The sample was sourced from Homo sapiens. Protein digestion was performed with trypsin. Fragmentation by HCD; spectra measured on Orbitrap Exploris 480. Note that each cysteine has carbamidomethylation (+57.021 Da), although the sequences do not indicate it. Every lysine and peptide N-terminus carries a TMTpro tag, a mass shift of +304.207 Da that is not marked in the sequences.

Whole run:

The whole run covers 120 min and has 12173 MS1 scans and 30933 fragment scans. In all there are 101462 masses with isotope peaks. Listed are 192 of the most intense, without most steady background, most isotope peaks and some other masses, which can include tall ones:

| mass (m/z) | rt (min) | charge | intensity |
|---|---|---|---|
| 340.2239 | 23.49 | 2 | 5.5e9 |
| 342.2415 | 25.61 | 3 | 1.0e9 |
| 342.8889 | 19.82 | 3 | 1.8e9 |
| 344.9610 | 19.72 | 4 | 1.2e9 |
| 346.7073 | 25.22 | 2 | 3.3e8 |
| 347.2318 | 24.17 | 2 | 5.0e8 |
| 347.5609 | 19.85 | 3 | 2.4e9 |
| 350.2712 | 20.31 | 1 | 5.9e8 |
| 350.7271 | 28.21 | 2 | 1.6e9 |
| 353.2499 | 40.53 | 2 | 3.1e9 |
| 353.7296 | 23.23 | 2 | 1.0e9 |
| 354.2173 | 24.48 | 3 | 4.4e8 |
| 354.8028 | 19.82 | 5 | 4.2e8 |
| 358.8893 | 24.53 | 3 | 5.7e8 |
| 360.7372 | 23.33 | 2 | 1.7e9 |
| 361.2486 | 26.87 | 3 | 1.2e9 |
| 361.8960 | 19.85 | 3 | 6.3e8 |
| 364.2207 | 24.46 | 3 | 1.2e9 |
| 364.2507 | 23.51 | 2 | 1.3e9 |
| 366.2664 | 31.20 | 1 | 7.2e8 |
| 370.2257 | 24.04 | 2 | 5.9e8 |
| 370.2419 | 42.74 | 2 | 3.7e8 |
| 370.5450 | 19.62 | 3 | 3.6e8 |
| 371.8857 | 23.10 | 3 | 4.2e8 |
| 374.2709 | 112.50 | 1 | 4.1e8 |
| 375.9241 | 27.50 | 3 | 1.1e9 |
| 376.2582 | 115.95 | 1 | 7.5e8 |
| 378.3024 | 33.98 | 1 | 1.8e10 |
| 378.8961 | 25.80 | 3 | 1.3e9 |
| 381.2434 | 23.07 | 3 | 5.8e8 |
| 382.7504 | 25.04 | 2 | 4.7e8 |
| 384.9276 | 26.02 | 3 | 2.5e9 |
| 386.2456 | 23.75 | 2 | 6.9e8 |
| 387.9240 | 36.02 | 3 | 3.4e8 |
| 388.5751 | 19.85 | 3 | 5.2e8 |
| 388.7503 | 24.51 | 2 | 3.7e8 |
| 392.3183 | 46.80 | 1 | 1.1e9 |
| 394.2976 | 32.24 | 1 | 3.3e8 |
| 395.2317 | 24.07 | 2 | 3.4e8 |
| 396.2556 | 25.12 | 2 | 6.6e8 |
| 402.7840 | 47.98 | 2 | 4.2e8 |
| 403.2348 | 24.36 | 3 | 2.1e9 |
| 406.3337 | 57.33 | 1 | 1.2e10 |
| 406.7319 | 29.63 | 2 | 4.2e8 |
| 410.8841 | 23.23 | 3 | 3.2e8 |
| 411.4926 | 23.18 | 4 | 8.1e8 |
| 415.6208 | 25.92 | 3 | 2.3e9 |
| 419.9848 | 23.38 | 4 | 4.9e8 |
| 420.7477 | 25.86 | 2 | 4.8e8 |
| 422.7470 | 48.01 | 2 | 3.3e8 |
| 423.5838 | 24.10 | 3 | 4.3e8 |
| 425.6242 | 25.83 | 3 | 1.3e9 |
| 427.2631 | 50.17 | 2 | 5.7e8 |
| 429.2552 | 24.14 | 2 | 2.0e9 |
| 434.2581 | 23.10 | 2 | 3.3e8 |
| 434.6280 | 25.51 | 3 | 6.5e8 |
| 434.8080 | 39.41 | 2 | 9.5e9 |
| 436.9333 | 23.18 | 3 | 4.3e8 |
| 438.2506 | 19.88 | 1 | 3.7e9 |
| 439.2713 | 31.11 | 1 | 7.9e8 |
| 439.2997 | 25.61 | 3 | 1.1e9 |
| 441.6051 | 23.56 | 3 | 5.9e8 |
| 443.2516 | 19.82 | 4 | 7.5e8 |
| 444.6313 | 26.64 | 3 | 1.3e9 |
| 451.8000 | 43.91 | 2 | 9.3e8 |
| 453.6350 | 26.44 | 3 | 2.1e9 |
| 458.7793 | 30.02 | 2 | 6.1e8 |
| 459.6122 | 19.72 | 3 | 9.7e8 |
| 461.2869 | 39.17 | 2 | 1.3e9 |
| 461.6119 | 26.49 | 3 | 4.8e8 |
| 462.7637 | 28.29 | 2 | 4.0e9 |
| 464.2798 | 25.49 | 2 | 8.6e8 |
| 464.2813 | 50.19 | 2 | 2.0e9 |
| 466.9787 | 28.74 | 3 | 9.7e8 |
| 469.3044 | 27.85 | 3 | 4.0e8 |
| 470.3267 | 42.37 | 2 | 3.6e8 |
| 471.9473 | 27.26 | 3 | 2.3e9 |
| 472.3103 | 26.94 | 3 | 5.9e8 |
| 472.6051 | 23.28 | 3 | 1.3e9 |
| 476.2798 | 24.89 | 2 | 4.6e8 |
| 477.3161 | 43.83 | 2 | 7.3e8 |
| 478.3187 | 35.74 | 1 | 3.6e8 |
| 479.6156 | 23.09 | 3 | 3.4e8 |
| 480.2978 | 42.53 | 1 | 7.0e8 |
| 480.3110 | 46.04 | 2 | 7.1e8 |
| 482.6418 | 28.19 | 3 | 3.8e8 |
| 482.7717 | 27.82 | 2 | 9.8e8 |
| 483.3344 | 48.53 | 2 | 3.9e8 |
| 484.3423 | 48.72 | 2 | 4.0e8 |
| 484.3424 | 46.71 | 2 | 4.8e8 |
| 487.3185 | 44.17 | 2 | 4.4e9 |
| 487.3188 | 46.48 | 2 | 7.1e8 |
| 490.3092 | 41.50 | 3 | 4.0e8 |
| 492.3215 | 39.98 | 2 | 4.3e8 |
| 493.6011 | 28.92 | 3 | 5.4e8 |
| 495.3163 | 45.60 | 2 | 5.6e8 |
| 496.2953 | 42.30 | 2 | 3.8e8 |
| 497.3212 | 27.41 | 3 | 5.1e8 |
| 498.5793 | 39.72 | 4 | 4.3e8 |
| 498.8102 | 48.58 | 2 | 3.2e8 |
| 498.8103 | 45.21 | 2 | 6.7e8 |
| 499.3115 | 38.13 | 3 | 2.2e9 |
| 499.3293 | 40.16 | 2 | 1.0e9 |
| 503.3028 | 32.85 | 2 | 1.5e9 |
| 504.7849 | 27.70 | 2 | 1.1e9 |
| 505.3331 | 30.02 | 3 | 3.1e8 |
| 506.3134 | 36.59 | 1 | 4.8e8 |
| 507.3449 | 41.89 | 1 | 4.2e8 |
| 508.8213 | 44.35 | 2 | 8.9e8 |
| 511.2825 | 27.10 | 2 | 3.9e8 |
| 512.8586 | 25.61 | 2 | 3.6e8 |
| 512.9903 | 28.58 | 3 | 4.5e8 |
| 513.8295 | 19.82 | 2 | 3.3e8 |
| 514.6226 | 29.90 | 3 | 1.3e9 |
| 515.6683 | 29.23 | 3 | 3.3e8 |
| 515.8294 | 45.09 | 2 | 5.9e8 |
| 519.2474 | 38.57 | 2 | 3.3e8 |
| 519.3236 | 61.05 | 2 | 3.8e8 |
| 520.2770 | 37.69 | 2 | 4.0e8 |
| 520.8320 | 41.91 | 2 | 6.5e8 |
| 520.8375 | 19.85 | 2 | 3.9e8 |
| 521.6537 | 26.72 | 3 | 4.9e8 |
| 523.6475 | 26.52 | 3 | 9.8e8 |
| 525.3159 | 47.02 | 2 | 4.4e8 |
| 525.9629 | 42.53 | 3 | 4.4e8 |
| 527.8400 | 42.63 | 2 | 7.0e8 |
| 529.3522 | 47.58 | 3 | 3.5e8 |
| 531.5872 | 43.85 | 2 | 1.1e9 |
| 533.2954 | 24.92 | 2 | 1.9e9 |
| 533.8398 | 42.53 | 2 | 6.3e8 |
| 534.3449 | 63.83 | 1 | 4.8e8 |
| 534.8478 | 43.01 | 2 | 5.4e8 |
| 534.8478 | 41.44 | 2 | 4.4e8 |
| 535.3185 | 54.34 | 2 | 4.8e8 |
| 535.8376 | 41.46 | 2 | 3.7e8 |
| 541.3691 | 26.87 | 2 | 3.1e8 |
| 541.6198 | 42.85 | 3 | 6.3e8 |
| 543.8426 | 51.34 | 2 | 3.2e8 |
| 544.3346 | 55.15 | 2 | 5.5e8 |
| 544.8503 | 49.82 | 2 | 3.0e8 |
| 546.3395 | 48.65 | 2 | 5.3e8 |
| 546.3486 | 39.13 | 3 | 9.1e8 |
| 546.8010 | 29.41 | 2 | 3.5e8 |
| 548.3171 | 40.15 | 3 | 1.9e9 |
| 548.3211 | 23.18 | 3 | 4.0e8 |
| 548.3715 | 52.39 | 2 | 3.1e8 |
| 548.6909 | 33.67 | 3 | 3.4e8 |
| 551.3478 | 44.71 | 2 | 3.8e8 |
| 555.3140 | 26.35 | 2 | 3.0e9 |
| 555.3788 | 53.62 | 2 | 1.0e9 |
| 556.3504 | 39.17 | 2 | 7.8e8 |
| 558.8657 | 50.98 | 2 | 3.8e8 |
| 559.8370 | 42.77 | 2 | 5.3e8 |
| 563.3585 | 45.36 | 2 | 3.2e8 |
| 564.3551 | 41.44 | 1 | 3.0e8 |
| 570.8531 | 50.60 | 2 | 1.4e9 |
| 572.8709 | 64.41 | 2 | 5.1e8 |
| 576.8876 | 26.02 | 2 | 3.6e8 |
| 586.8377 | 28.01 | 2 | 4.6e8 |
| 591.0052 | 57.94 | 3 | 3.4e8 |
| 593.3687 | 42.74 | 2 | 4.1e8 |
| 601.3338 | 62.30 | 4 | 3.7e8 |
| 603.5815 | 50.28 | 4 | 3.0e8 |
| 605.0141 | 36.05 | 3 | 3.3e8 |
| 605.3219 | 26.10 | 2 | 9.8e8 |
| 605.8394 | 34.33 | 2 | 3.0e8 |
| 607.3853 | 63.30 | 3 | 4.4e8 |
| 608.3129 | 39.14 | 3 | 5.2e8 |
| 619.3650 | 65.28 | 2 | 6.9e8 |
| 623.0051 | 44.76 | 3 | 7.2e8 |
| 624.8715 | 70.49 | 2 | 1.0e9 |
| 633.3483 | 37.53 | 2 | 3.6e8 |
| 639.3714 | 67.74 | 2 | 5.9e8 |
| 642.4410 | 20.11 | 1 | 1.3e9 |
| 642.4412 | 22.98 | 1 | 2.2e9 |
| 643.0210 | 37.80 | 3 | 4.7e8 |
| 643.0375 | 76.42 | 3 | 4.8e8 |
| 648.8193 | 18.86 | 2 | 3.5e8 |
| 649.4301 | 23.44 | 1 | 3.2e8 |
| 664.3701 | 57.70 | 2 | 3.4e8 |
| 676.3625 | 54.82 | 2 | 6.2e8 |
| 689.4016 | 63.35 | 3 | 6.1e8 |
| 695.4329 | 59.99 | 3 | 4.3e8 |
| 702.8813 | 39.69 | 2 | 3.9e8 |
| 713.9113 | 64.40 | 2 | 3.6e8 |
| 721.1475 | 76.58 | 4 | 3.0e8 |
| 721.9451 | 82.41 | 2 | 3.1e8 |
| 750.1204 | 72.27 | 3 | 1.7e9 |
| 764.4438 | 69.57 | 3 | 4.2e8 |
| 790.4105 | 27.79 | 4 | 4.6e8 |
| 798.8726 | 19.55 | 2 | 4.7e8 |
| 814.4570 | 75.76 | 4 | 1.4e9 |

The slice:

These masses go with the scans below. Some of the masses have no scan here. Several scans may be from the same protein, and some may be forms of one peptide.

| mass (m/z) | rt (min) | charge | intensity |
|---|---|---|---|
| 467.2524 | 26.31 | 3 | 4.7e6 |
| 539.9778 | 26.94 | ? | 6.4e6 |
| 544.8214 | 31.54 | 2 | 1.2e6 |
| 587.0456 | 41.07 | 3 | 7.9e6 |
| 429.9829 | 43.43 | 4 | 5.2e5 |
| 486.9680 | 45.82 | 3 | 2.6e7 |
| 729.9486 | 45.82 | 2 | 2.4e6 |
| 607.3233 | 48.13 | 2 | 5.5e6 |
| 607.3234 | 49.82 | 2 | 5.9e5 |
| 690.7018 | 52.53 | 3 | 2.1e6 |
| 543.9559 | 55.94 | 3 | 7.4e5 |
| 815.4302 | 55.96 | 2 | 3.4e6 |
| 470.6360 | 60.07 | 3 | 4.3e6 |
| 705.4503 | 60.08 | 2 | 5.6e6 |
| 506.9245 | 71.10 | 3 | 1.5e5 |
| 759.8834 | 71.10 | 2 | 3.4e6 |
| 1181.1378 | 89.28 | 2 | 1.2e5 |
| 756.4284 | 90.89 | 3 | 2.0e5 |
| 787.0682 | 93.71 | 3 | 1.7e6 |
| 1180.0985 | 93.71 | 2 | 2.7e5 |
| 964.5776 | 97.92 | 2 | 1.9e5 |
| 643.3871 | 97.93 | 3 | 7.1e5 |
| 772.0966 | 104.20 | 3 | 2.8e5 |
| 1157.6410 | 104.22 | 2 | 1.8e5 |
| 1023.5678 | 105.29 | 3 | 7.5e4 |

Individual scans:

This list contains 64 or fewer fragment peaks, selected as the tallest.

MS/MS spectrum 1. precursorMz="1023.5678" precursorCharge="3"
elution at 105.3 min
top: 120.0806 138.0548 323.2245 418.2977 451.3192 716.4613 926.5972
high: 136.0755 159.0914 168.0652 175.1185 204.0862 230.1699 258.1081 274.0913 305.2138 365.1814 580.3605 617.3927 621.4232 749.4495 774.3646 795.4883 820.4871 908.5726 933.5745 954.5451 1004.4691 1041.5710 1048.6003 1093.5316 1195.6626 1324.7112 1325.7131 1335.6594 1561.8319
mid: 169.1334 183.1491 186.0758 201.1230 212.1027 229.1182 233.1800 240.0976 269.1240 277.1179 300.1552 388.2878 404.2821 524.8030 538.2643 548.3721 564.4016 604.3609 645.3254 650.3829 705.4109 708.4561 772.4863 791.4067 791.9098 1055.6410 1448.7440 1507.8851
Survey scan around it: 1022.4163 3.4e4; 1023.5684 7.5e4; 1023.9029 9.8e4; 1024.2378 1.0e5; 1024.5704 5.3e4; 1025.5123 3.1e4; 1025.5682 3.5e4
Best hit: GIETGSEDLEILPNGLAFISSGLK, probability 98%
From: Serum paraoxonase/arylesterase 1 (PON1, P27169)
Interpreted peaks: 451.3192 y1; 120.0806 immonium F; 1093.5316 b8; 795.4883 y5; 305.2138 intact tag; 1335.6594 b10; 621.4232 y3; 1561.8319 b12; 908.5726 y6; 1507.8851 y12; 708.4561 y4; 564.4016 y2; 1448.7440 b11; 1055.6410 y7; 604.3609 b3; 269.1240 PNG internal; 705.4109 b4

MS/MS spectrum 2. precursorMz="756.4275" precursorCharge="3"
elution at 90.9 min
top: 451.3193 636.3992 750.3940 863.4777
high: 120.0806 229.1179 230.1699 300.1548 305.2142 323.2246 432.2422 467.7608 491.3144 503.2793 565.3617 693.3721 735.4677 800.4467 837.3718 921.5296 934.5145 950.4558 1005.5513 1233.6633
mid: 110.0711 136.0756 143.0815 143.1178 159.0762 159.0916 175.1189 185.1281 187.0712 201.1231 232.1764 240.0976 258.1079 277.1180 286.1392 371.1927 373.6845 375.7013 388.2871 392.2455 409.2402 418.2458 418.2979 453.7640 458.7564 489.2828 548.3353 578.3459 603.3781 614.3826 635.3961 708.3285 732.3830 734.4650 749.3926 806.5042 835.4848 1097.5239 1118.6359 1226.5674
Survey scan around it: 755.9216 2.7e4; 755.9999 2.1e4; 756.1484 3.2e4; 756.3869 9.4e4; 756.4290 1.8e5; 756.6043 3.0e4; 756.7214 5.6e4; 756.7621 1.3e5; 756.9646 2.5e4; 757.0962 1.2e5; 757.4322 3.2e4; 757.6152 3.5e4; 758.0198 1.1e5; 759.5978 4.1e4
Best hit: SVSDGIAALDLN(+0.98)AVANK, probability 99%
From: Apolipoprotein B-100 (APOB, P04114)
Interpreted peaks: 636.3992 y3; 750.3940 b5; 451.3193 y1; 863.4777 b6; 934.5145 b7; 735.4677 y4; 565.3617 y2; 1005.5513 b8; 921.5296 y6; 1233.6633 b10; 491.3144 b2; 305.2142 intact tag; 300.1548 ALD internal; 693.3721 b4; 229.1179 LD internal; 371.1927 AALD internal; 185.1281 IA internal; 578.3459 b3; 201.1231 LD-CO internal; 732.3830 b5-H2O; 392.2455 b1; 806.5042 y5; 1118.6359 b9; 187.0712 N(+0.98)A internal; 286.1392 DGI internal; 159.0762 N(+0.98)A-CO internal; 143.0815 AA internal; 835.4848 a6; 548.3353 y2-NH3

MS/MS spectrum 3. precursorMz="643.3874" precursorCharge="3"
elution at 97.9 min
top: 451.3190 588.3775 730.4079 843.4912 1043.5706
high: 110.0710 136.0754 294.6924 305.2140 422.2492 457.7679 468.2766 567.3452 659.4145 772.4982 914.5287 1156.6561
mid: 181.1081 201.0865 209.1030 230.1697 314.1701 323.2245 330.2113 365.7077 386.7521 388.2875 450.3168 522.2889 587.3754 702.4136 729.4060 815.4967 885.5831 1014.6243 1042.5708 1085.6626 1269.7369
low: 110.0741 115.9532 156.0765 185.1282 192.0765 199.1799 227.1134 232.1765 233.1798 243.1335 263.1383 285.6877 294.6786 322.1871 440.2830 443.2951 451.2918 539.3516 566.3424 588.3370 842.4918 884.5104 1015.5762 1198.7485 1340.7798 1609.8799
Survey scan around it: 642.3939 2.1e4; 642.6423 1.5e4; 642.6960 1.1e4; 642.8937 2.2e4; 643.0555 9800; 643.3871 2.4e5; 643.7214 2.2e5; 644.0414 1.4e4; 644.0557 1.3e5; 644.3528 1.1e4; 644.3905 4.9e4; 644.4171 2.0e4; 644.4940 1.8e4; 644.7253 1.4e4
Best hit: YVYIAELLAHK, probability 99%
From: Serum paraoxonase/arylesterase 1 (PON1, P27169)
Interpreted peaks: 730.4079 b3; 451.3190 y1; 588.3775 y2; 1043.5706 b6; 843.4912 b4; 659.4145 y3; 567.3452 b2; 294.6924 y2++; 110.0710 immonium H; 914.5287 b5; 136.0754 immonium Y; 468.2766 b1; 1156.6561 b7; 305.2140 intact tag; 772.4982 y4; 201.0865 AE internal; 330.2113 y3++; 1085.6626 y7; 314.1701 IAE internal; 209.1030 AH internal; 1014.6243 y6; 386.7521 y4++; 1269.7369 b8; 885.5831 y5; 702.4136 a3; 815.4967 a4; 181.1081 AH-CO internal; 443.2951 y5++; 185.1282 IA internal; 263.1383 VY internal; 322.1871 LAH internal; 440.2830 a1; 1015.5762 a6; 539.3516 a2; 1340.7798 b9; 243.1335 EL internal; 1198.7485 y8

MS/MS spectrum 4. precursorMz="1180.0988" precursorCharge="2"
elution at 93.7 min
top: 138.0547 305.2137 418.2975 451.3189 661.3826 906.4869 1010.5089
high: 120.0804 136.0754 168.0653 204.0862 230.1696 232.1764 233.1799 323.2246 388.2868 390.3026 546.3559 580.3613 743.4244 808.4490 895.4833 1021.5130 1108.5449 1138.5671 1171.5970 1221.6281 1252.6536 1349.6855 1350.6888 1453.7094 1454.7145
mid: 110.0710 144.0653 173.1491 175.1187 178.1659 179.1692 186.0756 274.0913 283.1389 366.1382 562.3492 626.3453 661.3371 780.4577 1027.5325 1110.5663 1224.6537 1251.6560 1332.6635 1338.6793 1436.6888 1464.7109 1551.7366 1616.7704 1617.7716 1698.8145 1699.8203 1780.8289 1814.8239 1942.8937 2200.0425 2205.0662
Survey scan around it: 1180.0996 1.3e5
Best hit: LQDFSDQLSDYYEK, probability 99%
From: Apolipoprotein B-100 (APOB, P04114)
Interpreted peaks: 661.3826 b3; 451.3189 y1; 418.2975 b1; 305.2137 intact tag; 1010.5089 b6; 906.4869 y4; 580.3613 y2; 743.4244 y3; 1138.5671 b7; 1108.5449 y6; 390.3026 a1; 1453.7094 b10; 1454.7145 b10 isotope; 546.3559 b2; 808.4490 b4; 1021.5130 y5; 1350.6888 y8 isotope; 1349.6855 y8; 1221.6281 y7; 136.0754 immonium Y; 895.4833 b5; 1252.6536 b8 isotope; 120.0804 immonium F; 1251.6560 b8; 780.4577 a4; 1332.6635 y8-NH3; 1617.7716 b11 isotope; 1464.7109 y9; 1551.7366 y10; 1110.5663 a7; 1436.6888 b10-NH3; 1616.7704 b11; 1338.6793 b9; 1698.8145 y11; 562.3492 y2-H2O

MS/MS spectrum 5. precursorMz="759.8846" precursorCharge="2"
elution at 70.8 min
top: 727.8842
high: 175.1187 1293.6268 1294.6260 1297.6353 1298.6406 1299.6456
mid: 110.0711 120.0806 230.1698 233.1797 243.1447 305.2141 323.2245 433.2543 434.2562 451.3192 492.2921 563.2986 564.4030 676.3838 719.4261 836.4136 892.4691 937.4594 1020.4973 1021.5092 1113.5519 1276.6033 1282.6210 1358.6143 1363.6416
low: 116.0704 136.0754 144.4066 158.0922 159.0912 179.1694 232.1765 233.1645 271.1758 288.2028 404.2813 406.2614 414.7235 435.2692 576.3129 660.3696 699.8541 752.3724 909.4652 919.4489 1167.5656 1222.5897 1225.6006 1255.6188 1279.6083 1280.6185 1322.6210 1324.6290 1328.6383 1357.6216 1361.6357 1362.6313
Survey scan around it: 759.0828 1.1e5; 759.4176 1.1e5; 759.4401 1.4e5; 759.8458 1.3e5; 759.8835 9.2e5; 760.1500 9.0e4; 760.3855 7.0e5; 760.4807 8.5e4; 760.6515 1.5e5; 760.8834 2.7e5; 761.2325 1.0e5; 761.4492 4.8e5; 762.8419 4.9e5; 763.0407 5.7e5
Best hit: EELCTM(+15.99)FIR, probability 99%
From: Apolipoprotein B-100 (APOB, P04114)
Interpreted peaks: 727.8842 precursor-CH4SO++; 175.1187 y1; 676.3838 b3; 305.2141 intact tag; 120.0806 immonium F; 563.2986 b2; 892.4691 y7-CH4SO; 434.2562 b1; 1021.5092 y8-CH4SO; 937.4594 b5; 836.4136 b4; 1020.4973 b6-CH4SO; 1167.5656 b7-CH4SO; 271.1758 y2-NH3; 158.0922 y1-NH3; 435.2692 y3; 919.4489 b5-H2O; 909.4652 a5; 406.2614 a1; 288.2028 y2

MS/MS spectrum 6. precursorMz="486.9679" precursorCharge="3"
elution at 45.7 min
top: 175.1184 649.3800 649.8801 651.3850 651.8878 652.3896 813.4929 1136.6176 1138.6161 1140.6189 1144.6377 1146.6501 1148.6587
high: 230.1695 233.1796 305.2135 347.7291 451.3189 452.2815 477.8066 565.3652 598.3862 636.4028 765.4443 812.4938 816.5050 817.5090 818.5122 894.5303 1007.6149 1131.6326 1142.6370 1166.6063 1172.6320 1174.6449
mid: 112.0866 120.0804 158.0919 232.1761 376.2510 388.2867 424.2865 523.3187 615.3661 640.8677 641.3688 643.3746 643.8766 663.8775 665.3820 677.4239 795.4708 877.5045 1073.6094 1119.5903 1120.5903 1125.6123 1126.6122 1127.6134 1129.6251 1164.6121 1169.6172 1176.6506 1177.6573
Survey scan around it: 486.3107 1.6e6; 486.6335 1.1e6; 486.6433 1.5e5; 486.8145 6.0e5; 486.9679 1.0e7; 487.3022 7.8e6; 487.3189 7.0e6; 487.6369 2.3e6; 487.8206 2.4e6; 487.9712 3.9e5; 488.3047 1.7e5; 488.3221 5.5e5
Best hit: FIAESKR, probability 98%
From: Apolipoprotein B-100 (APOB, P04114)
Interpreted peaks: 175.1184 y1; 452.2815 b1; 565.3652 b2; 305.2135 intact tag; 636.4028 b3; 765.4443 b4; 894.5303 y5; 347.7291 y3++; 1007.6149 y6; 677.4239 y3-NH3; 424.2865 a1; 877.5045 y5-NH3; 120.0804 immonium F; 158.0919 y1-NH3; 112.0866 immonium R-NH3

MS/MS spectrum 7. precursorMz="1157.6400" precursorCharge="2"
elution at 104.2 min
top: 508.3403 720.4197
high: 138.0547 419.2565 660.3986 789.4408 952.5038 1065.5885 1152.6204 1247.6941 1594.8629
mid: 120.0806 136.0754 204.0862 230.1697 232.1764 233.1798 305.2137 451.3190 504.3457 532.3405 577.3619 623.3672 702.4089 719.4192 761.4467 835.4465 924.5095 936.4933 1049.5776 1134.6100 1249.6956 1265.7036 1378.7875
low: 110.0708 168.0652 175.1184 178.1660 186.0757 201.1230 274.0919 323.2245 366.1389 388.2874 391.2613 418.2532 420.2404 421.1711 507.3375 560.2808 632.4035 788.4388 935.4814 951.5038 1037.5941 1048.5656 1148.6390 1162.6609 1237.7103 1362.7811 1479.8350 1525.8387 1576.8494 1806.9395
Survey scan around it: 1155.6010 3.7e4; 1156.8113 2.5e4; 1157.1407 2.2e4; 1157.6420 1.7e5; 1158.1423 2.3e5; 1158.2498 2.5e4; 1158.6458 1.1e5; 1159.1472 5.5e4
Best hit: NIQEYLSILTDPDGK, probability 99%
From: Apolipoprotein B-100 (APOB, P04114)
Interpreted peaks: 720.4197 y4; 508.3403 y2; 789.4408 b4; 952.5038 b5; 1065.5885 b6; 1152.6204 b7; 419.2565 b1; 1247.6941 b8-H2O; 660.3986 b3; 1594.8629 b11; 623.3672 y3; 451.3190 y1; 532.3405 b2; 1134.6100 b7-H2O; 1049.5776 y7; 305.2137 intact tag; 1378.7875 b9; 936.4933 y6; 1265.7036 b8; 504.3457 a2; 835.4465 y5; 924.5095 a5; 1249.6956 y9; 761.4467 a4; 702.4089 y4-H2O; 136.0754 immonium Y; 1037.5941 a6; 1479.8350 b10; 1576.8494 b11-H2O; 632.4035 a3; 1162.6609 y8; 1362.7811 y10; 1237.7103 a8; 1048.5656 b6-NH3; 1148.6390 precursor-H2O++; 391.2613 a1; 1806.9395 b13; 935.4814 b5-NH3; 201.1230 LS internal; 421.1711 QEY internal; 1525.8387 y11

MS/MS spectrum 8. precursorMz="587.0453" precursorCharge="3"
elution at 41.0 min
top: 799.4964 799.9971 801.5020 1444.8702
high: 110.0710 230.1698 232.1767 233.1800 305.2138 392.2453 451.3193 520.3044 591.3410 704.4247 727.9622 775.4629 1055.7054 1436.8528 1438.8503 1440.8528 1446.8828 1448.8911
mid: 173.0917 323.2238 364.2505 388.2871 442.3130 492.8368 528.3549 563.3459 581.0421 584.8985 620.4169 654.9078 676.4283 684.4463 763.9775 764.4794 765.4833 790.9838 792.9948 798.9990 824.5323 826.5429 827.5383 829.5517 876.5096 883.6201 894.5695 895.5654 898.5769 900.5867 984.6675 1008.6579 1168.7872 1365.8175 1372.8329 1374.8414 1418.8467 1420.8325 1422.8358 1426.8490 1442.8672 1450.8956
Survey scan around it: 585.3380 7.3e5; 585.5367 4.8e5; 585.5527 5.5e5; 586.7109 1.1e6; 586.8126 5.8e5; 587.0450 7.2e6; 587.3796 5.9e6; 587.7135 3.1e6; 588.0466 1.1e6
Best hit: SQAIATKK, probability 99%
From: Apolipoprotein B-100 (APOB, P04114)
Interpreted peaks: 591.3410 b3; 451.3193 y1; 704.4247 b4; 1055.7054 y4; 305.2138 intact tag; 775.4629 b5; 392.2453 b1; 520.3044 b2; 528.3549 y4++; 876.5096 b6; 620.4169 y6++; 984.6675 y3; 684.4463 y7++; 584.8985 y5++; 883.6201 y2; 1168.7872 y5; 581.0421 precursor-H2O+++; 563.3459 a3; 654.9078 b7++; 492.8368 y3++; 364.2505 a1; 676.4283 a4; 442.3130 y2++

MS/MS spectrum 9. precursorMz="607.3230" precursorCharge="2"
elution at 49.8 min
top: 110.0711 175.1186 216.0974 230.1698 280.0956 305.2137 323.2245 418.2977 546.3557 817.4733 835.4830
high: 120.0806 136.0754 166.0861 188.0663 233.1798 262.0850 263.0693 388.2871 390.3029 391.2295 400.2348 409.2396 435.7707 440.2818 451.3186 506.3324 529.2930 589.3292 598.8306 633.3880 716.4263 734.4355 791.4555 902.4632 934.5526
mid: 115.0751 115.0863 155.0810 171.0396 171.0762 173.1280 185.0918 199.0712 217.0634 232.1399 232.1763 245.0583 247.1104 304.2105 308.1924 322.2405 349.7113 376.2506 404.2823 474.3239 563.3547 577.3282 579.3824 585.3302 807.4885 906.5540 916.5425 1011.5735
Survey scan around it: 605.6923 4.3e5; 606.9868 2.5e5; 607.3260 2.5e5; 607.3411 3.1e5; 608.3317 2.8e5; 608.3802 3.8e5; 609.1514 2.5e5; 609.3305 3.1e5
Best hit: LQSTTVM(+15.99)N, probability 99%
From: Apolipoprotein B-100 (APOB, P04114)
Interpreted peaks: 280.0956 y2; 305.2137 intact tag; 418.2977 b1; 817.4733 b5-H2O; 835.4830 b5; 216.0974 y2-CH4SO; 546.3557 b2; 633.3880 b3; 734.4355 b4; 263.0693 y2-NH3; 716.4263 b4-H2O; 390.3029 a1; 934.5526 b6; 262.0850 y2-H2O; 807.4885 a5; 906.5540 a6; 916.5425 b6-H2O

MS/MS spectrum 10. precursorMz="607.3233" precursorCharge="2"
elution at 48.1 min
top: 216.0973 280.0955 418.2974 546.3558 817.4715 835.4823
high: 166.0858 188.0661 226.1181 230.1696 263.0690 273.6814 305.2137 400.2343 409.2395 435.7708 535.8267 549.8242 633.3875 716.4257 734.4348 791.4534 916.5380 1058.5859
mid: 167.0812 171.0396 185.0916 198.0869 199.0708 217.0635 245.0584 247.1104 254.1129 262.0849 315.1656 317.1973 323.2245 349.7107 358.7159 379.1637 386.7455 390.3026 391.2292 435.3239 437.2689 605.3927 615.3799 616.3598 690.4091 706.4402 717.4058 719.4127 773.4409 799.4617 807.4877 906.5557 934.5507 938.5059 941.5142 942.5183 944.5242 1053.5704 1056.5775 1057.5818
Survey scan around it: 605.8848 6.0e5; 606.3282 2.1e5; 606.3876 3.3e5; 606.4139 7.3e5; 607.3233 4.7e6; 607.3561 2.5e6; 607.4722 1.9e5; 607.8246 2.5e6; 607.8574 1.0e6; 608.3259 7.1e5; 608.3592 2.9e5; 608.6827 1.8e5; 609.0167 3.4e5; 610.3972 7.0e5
Same precursor as scan 9, but 2 min earlier. The peaks in common include that scan's b1, b2, b3, b4, b5, b6 and y2.
Best hit: LQSTTVM(+15.99)N, probability 99%
From: Apolipoprotein B-100 (APOB, P04114)
Interpreted peaks: 817.4715 b5-H2O; 280.0955 y2; 835.4823 b5; 546.3558 b2; 418.2974 b1; 216.0973 y2-CH4SO; 633.3875 b3; 734.4348 b4; 716.4257 b4-H2O; 263.0690 y2-NH3; 305.2137 intact tag; 916.5380 b6-H2O; 807.4877 a5; 262.0849 y2-H2O; 934.5507 b6; 390.3026 a1; 247.1104 VM(+15.99) internal; 615.3799 b3-H2O; 717.4058 b4-NH3; 706.4402 a4; 906.5557 a6; 616.3598 b3-NH3; 315.1656 y3-CH4SO; 379.1637 y3; 605.3927 a3

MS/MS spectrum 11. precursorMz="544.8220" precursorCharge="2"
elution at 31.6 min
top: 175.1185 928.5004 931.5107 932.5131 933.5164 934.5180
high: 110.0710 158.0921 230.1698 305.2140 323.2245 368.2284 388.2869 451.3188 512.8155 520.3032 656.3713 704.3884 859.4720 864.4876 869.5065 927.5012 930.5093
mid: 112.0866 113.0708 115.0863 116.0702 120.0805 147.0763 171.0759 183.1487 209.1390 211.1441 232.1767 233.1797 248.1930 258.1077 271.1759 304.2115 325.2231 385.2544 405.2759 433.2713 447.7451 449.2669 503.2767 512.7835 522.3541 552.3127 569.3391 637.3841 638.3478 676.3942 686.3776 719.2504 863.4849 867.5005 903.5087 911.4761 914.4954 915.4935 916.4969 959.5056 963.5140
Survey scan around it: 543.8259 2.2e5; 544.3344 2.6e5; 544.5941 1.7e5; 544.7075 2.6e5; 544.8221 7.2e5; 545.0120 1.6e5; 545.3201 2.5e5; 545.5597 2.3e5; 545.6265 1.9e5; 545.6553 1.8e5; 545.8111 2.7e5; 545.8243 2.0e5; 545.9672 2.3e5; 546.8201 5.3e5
Best hit: QSPSPLR, probability 85%
From: PDZ and LIM domain protein 2 (PDLIM2, Q96JY6) (or a close relative)
Interpreted peaks: 175.1185 y1; 305.2140 intact tag; 704.3884 b4; 368.2284 y3-NH3; 656.3713 y6; 158.0921 y1-NH3; 520.3032 b2; 433.2713 b1; 569.3391 y5; 676.3942 a4; 686.3776 b4-H2O; 552.3127 y5-NH3; 271.1759 y2-NH3; 503.2767 b2-NH3; 385.2544 y3; 112.0866 immonium R-NH3; 405.2759 a1

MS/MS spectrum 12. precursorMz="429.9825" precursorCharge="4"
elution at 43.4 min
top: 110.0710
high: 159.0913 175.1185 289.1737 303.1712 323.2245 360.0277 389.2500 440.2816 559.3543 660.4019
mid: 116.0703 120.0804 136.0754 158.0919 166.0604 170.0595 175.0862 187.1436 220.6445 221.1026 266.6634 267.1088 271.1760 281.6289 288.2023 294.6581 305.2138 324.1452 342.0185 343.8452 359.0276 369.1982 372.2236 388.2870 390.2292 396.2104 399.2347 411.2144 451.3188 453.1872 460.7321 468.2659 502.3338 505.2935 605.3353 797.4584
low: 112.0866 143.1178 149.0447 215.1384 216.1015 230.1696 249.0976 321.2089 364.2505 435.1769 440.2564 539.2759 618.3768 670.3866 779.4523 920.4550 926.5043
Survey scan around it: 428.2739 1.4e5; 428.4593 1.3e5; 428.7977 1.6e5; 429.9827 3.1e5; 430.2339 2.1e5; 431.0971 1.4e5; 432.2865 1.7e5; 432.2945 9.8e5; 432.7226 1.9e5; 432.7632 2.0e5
Best hit: YHWEHTGLTLR, probability 99%
From: Apolipoprotein B-100 (APOB, P04114)
Interpreted peaks: 110.0710 immonium H; 440.2816 a1; 175.1185 y1; 559.3543 y5; 159.0913 immonium W; 303.1712 b2++; 660.4019 y6; 389.2500 y3; 390.2292 y7-H2O++; 605.3353 b2; 305.2138 intact tag; 158.0919 y1-NH3; 502.3338 y4; 797.4584 y7; 288.2023 y2; 396.2104 b3++; 136.0754 immonium Y; 271.1760 y2-NH3; 187.1436 LT-CO internal; 453.1872 HWE internal; 324.1452 HW internal; 372.2236 y3-NH3; 460.7321 b4++; 267.1088 EH internal; 399.2347 y7++; 112.0866 immonium R-NH3; 215.1384 LT internal; 779.4523 y7-H2O; 435.1769 HWE-H2O internal; 249.0976 EH-H2O internal; 926.5043 y8; 920.4550 b4

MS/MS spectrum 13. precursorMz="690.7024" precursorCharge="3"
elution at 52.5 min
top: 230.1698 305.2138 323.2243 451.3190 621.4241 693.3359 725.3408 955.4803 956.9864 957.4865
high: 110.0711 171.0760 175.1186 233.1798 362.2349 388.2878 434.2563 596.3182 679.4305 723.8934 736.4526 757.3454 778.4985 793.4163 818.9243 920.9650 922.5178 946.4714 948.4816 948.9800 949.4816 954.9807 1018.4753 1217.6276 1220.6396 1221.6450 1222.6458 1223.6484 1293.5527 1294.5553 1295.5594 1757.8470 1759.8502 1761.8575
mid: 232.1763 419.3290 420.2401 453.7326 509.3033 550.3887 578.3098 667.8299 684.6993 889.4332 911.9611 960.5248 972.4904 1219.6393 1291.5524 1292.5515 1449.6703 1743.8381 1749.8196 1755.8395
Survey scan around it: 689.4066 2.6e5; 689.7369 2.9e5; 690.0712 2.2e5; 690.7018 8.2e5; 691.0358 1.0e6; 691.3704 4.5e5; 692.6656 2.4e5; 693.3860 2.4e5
Best hit: ESGN(+0.98)GRELGEDGLK, probability 99%
From: Aldehyde dehydrogenase X, mitochondrial (ALDH1B1, P30837)
Interpreted peaks: 725.3408 b11++; 693.3359 b4; 621.4241 y3; 451.3190 y1; 305.2138 intact tag; 434.2563 b1; 922.5178 y6; 736.4526 y4; 818.9243 y13++; 1018.4753 b7-NH3; 1449.6703 b11; 453.7326 b6++; 667.8299 b10++; 684.6993 precursor-H2O+++; 889.4332 b6-NH3; 578.3098 b3

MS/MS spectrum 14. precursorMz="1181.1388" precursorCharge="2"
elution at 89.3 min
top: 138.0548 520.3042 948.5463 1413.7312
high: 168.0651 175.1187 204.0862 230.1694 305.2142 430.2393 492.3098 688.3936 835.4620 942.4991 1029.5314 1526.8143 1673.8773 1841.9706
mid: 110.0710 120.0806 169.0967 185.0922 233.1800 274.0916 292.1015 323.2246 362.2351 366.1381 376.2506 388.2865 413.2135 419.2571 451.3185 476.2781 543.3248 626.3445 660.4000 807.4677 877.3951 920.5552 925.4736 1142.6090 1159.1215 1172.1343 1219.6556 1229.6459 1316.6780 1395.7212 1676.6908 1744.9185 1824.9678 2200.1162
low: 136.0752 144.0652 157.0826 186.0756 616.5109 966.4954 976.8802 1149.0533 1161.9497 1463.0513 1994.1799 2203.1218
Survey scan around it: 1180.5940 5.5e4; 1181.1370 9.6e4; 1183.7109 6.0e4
Best hit: GGTPAFLPSSLSPQSSLPASR, probability 99%
From: PDZ and LIM domain protein 2 (PDLIM2, Q96JY6)
Interpreted peaks: 1413.7312 y14; 520.3042 b3; 948.5463 b7; 835.4620 b6; 1841.9706 y18; 1526.8143 y15; 688.3936 b5; 942.4991 y9; 430.2393 y4; 492.3098 a3; 1673.8773 y16; 305.2142 intact tag; 1029.5314 y10; 175.1187 y1; 1172.1343 precursor-H2O++; 807.4677 a6; 419.2571 b2; 1316.6780 y13; 1229.6459 y12; 1395.7212 y14-H2O; 120.0806 immonium F; 543.3248 y5; 920.5552 a7; 362.2351 b1; 413.2135 y4-NH3; 925.4736 y9-NH3; 1142.6090 y11; 1744.9185 y17; 1219.6556 b10; 169.0967 PA internal; 185.0922 PS internal; 660.4000 a5

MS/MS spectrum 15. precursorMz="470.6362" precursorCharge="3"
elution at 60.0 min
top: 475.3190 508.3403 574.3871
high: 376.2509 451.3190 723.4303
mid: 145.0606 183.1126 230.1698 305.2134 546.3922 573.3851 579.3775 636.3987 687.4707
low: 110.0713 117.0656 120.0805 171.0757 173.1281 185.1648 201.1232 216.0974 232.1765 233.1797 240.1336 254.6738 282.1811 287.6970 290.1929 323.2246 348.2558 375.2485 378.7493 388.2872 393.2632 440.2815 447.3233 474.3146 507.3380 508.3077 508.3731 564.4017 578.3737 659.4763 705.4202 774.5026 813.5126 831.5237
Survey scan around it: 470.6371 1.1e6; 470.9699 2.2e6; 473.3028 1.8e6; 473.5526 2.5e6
Best hit: AVVISGAGK, probability 99%
From: Delta(3,5)-Delta(2,4)-dienoyl-CoA isomerase, mitochondrial (ECH1, Q13011)
Interpreted peaks: 574.3871 b3; 475.3190 b2; 508.3403 y2; 376.2509 b1; 451.3190 y1; 723.4303 y5; 636.3987 y4; 687.4707 b4; 579.3775 y3; 145.0606 SG internal; 305.2134 intact tag; 546.3922 a3; 183.1126 IS-H2O internal; 447.3233 a2; 348.2558 a1; 831.5237 b6; 201.1232 IS internal; 117.0656 SG-CO internal; 216.0974 SGA internal; 774.5026 b5; 254.6738 y2++; 813.5126 b6-H2O; 659.4763 a4; 290.1929 y3++; 705.4202 y5-H2O; 173.1281 IS-CO internal

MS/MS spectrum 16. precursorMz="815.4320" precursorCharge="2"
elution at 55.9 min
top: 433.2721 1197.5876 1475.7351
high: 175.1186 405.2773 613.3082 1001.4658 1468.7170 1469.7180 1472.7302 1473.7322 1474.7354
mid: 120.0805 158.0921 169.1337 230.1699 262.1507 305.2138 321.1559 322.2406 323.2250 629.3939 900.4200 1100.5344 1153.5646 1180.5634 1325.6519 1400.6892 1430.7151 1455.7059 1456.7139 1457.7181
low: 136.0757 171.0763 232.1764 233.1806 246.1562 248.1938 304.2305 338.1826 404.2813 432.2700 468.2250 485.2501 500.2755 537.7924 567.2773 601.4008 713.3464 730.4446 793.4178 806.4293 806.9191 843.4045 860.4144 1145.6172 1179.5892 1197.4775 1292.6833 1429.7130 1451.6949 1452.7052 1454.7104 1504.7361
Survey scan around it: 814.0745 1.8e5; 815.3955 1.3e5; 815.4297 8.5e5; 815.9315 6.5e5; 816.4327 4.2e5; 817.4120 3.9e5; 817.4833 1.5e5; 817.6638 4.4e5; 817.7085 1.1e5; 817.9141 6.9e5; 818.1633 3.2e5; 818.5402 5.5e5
Best hit: QPVTGTEGAFYR, probability 99%
From: LIM and cysteine-rich domains protein 1 (LMCD1, Q9NZU5)
Interpreted peaks: 1197.5876 y11; 433.2721 b1; 175.1186 y1; 405.2773 a1; 613.3082 y5; 1001.4658 y9; 305.2138 intact tag; 629.3939 b3; 900.4200 y8; 1100.5344 y10; 1180.5634 y11-NH3; 120.0805 immonium F; 158.0921 y1-NH3; 321.1559 y2-NH3; 601.4008 a3; 1145.6172 b9; 806.9191 precursor-NH3++; 843.4045 y7; 136.0757 immonium Y; 730.4446 b4; 468.2250 y3-NH3; 806.4293 precursor-H2O++; 338.1826 y2; 485.2501 y3; 1292.6833 b10

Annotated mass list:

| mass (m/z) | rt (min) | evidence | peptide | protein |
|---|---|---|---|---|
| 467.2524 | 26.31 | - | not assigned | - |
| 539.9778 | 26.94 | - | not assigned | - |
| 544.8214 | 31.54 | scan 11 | QSPSPLR | PDLIM2 (or a close relative) |
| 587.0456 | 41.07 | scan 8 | SQAIATKK | APOB |
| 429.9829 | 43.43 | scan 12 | YHWEHTGLTLR | APOB |
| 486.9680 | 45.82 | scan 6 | FIAESKR | APOB |
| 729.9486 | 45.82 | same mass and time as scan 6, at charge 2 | FIAESKR | APOB |
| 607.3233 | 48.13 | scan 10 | LQSTTVM(+15.99)N | APOB |
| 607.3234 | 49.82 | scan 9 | LQSTTVM(+15.99)N | APOB |
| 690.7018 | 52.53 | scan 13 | ESGN(+0.98)GRELGEDGLK | ALDH1B1 |
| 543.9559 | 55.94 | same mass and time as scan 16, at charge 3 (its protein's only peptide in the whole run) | QPVTGTEGAFYR | LMCD1 (rests on one peptide) |
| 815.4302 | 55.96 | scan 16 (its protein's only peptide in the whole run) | QPVTGTEGAFYR | LMCD1 (rests on one peptide) |
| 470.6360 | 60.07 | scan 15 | AVVISGAGK | ECH1 |
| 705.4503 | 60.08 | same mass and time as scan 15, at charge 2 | AVVISGAGK | ECH1 |
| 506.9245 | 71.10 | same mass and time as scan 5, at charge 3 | EELCTM(+15.99)FIR | APOB |
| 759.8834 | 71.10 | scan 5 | EELCTM(+15.99)FIR | APOB |
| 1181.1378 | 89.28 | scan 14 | GGTPAFLPSSLSPQSSLPASR | PDLIM2 |
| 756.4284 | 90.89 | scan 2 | SVSDGIAALDLN(+0.98)AVANK | APOB |
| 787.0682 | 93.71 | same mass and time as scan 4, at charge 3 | LQDFSDQLSDYYEK | APOB |
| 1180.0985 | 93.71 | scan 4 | LQDFSDQLSDYYEK | APOB |
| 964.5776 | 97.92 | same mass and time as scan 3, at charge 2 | YVYIAELLAHK | PON1 |
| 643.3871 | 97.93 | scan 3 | YVYIAELLAHK | PON1 |
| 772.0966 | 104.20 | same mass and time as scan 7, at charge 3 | NIQEYLSILTDPDGK | APOB |
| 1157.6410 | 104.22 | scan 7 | NIQEYLSILTDPDGK | APOB |
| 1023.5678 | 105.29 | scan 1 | GIETGSEDLEILPNGLAFISSGLK | PON1 |

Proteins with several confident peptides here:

- Scans 1 and 3: 2 peptides of Serum paraoxonase/arylesterase 1 (PON1, P27169). These scans cover residues 47-70 and 234-244 of its 355 residues.
- Scans 2, 4, 5, 6, 7, 8, 9, 10 and 12: 8 peptides of Apolipoprotein B-100 (APOB, P04114). These scans cover residues 3830-3846, 4088-4098, 4214-4222, 4447-4461, 4479-4486, 4499-4519 and 4542-4549 of its 4563 residues.
- Scans 11 and 14: 2 peptides of PDZ and LIM domain protein 2 (PDLIM2, Q96JY6). These scans cover residues 71-77 and 255-275 of its 352 residues. 1 of the peptides could also come from a close relative.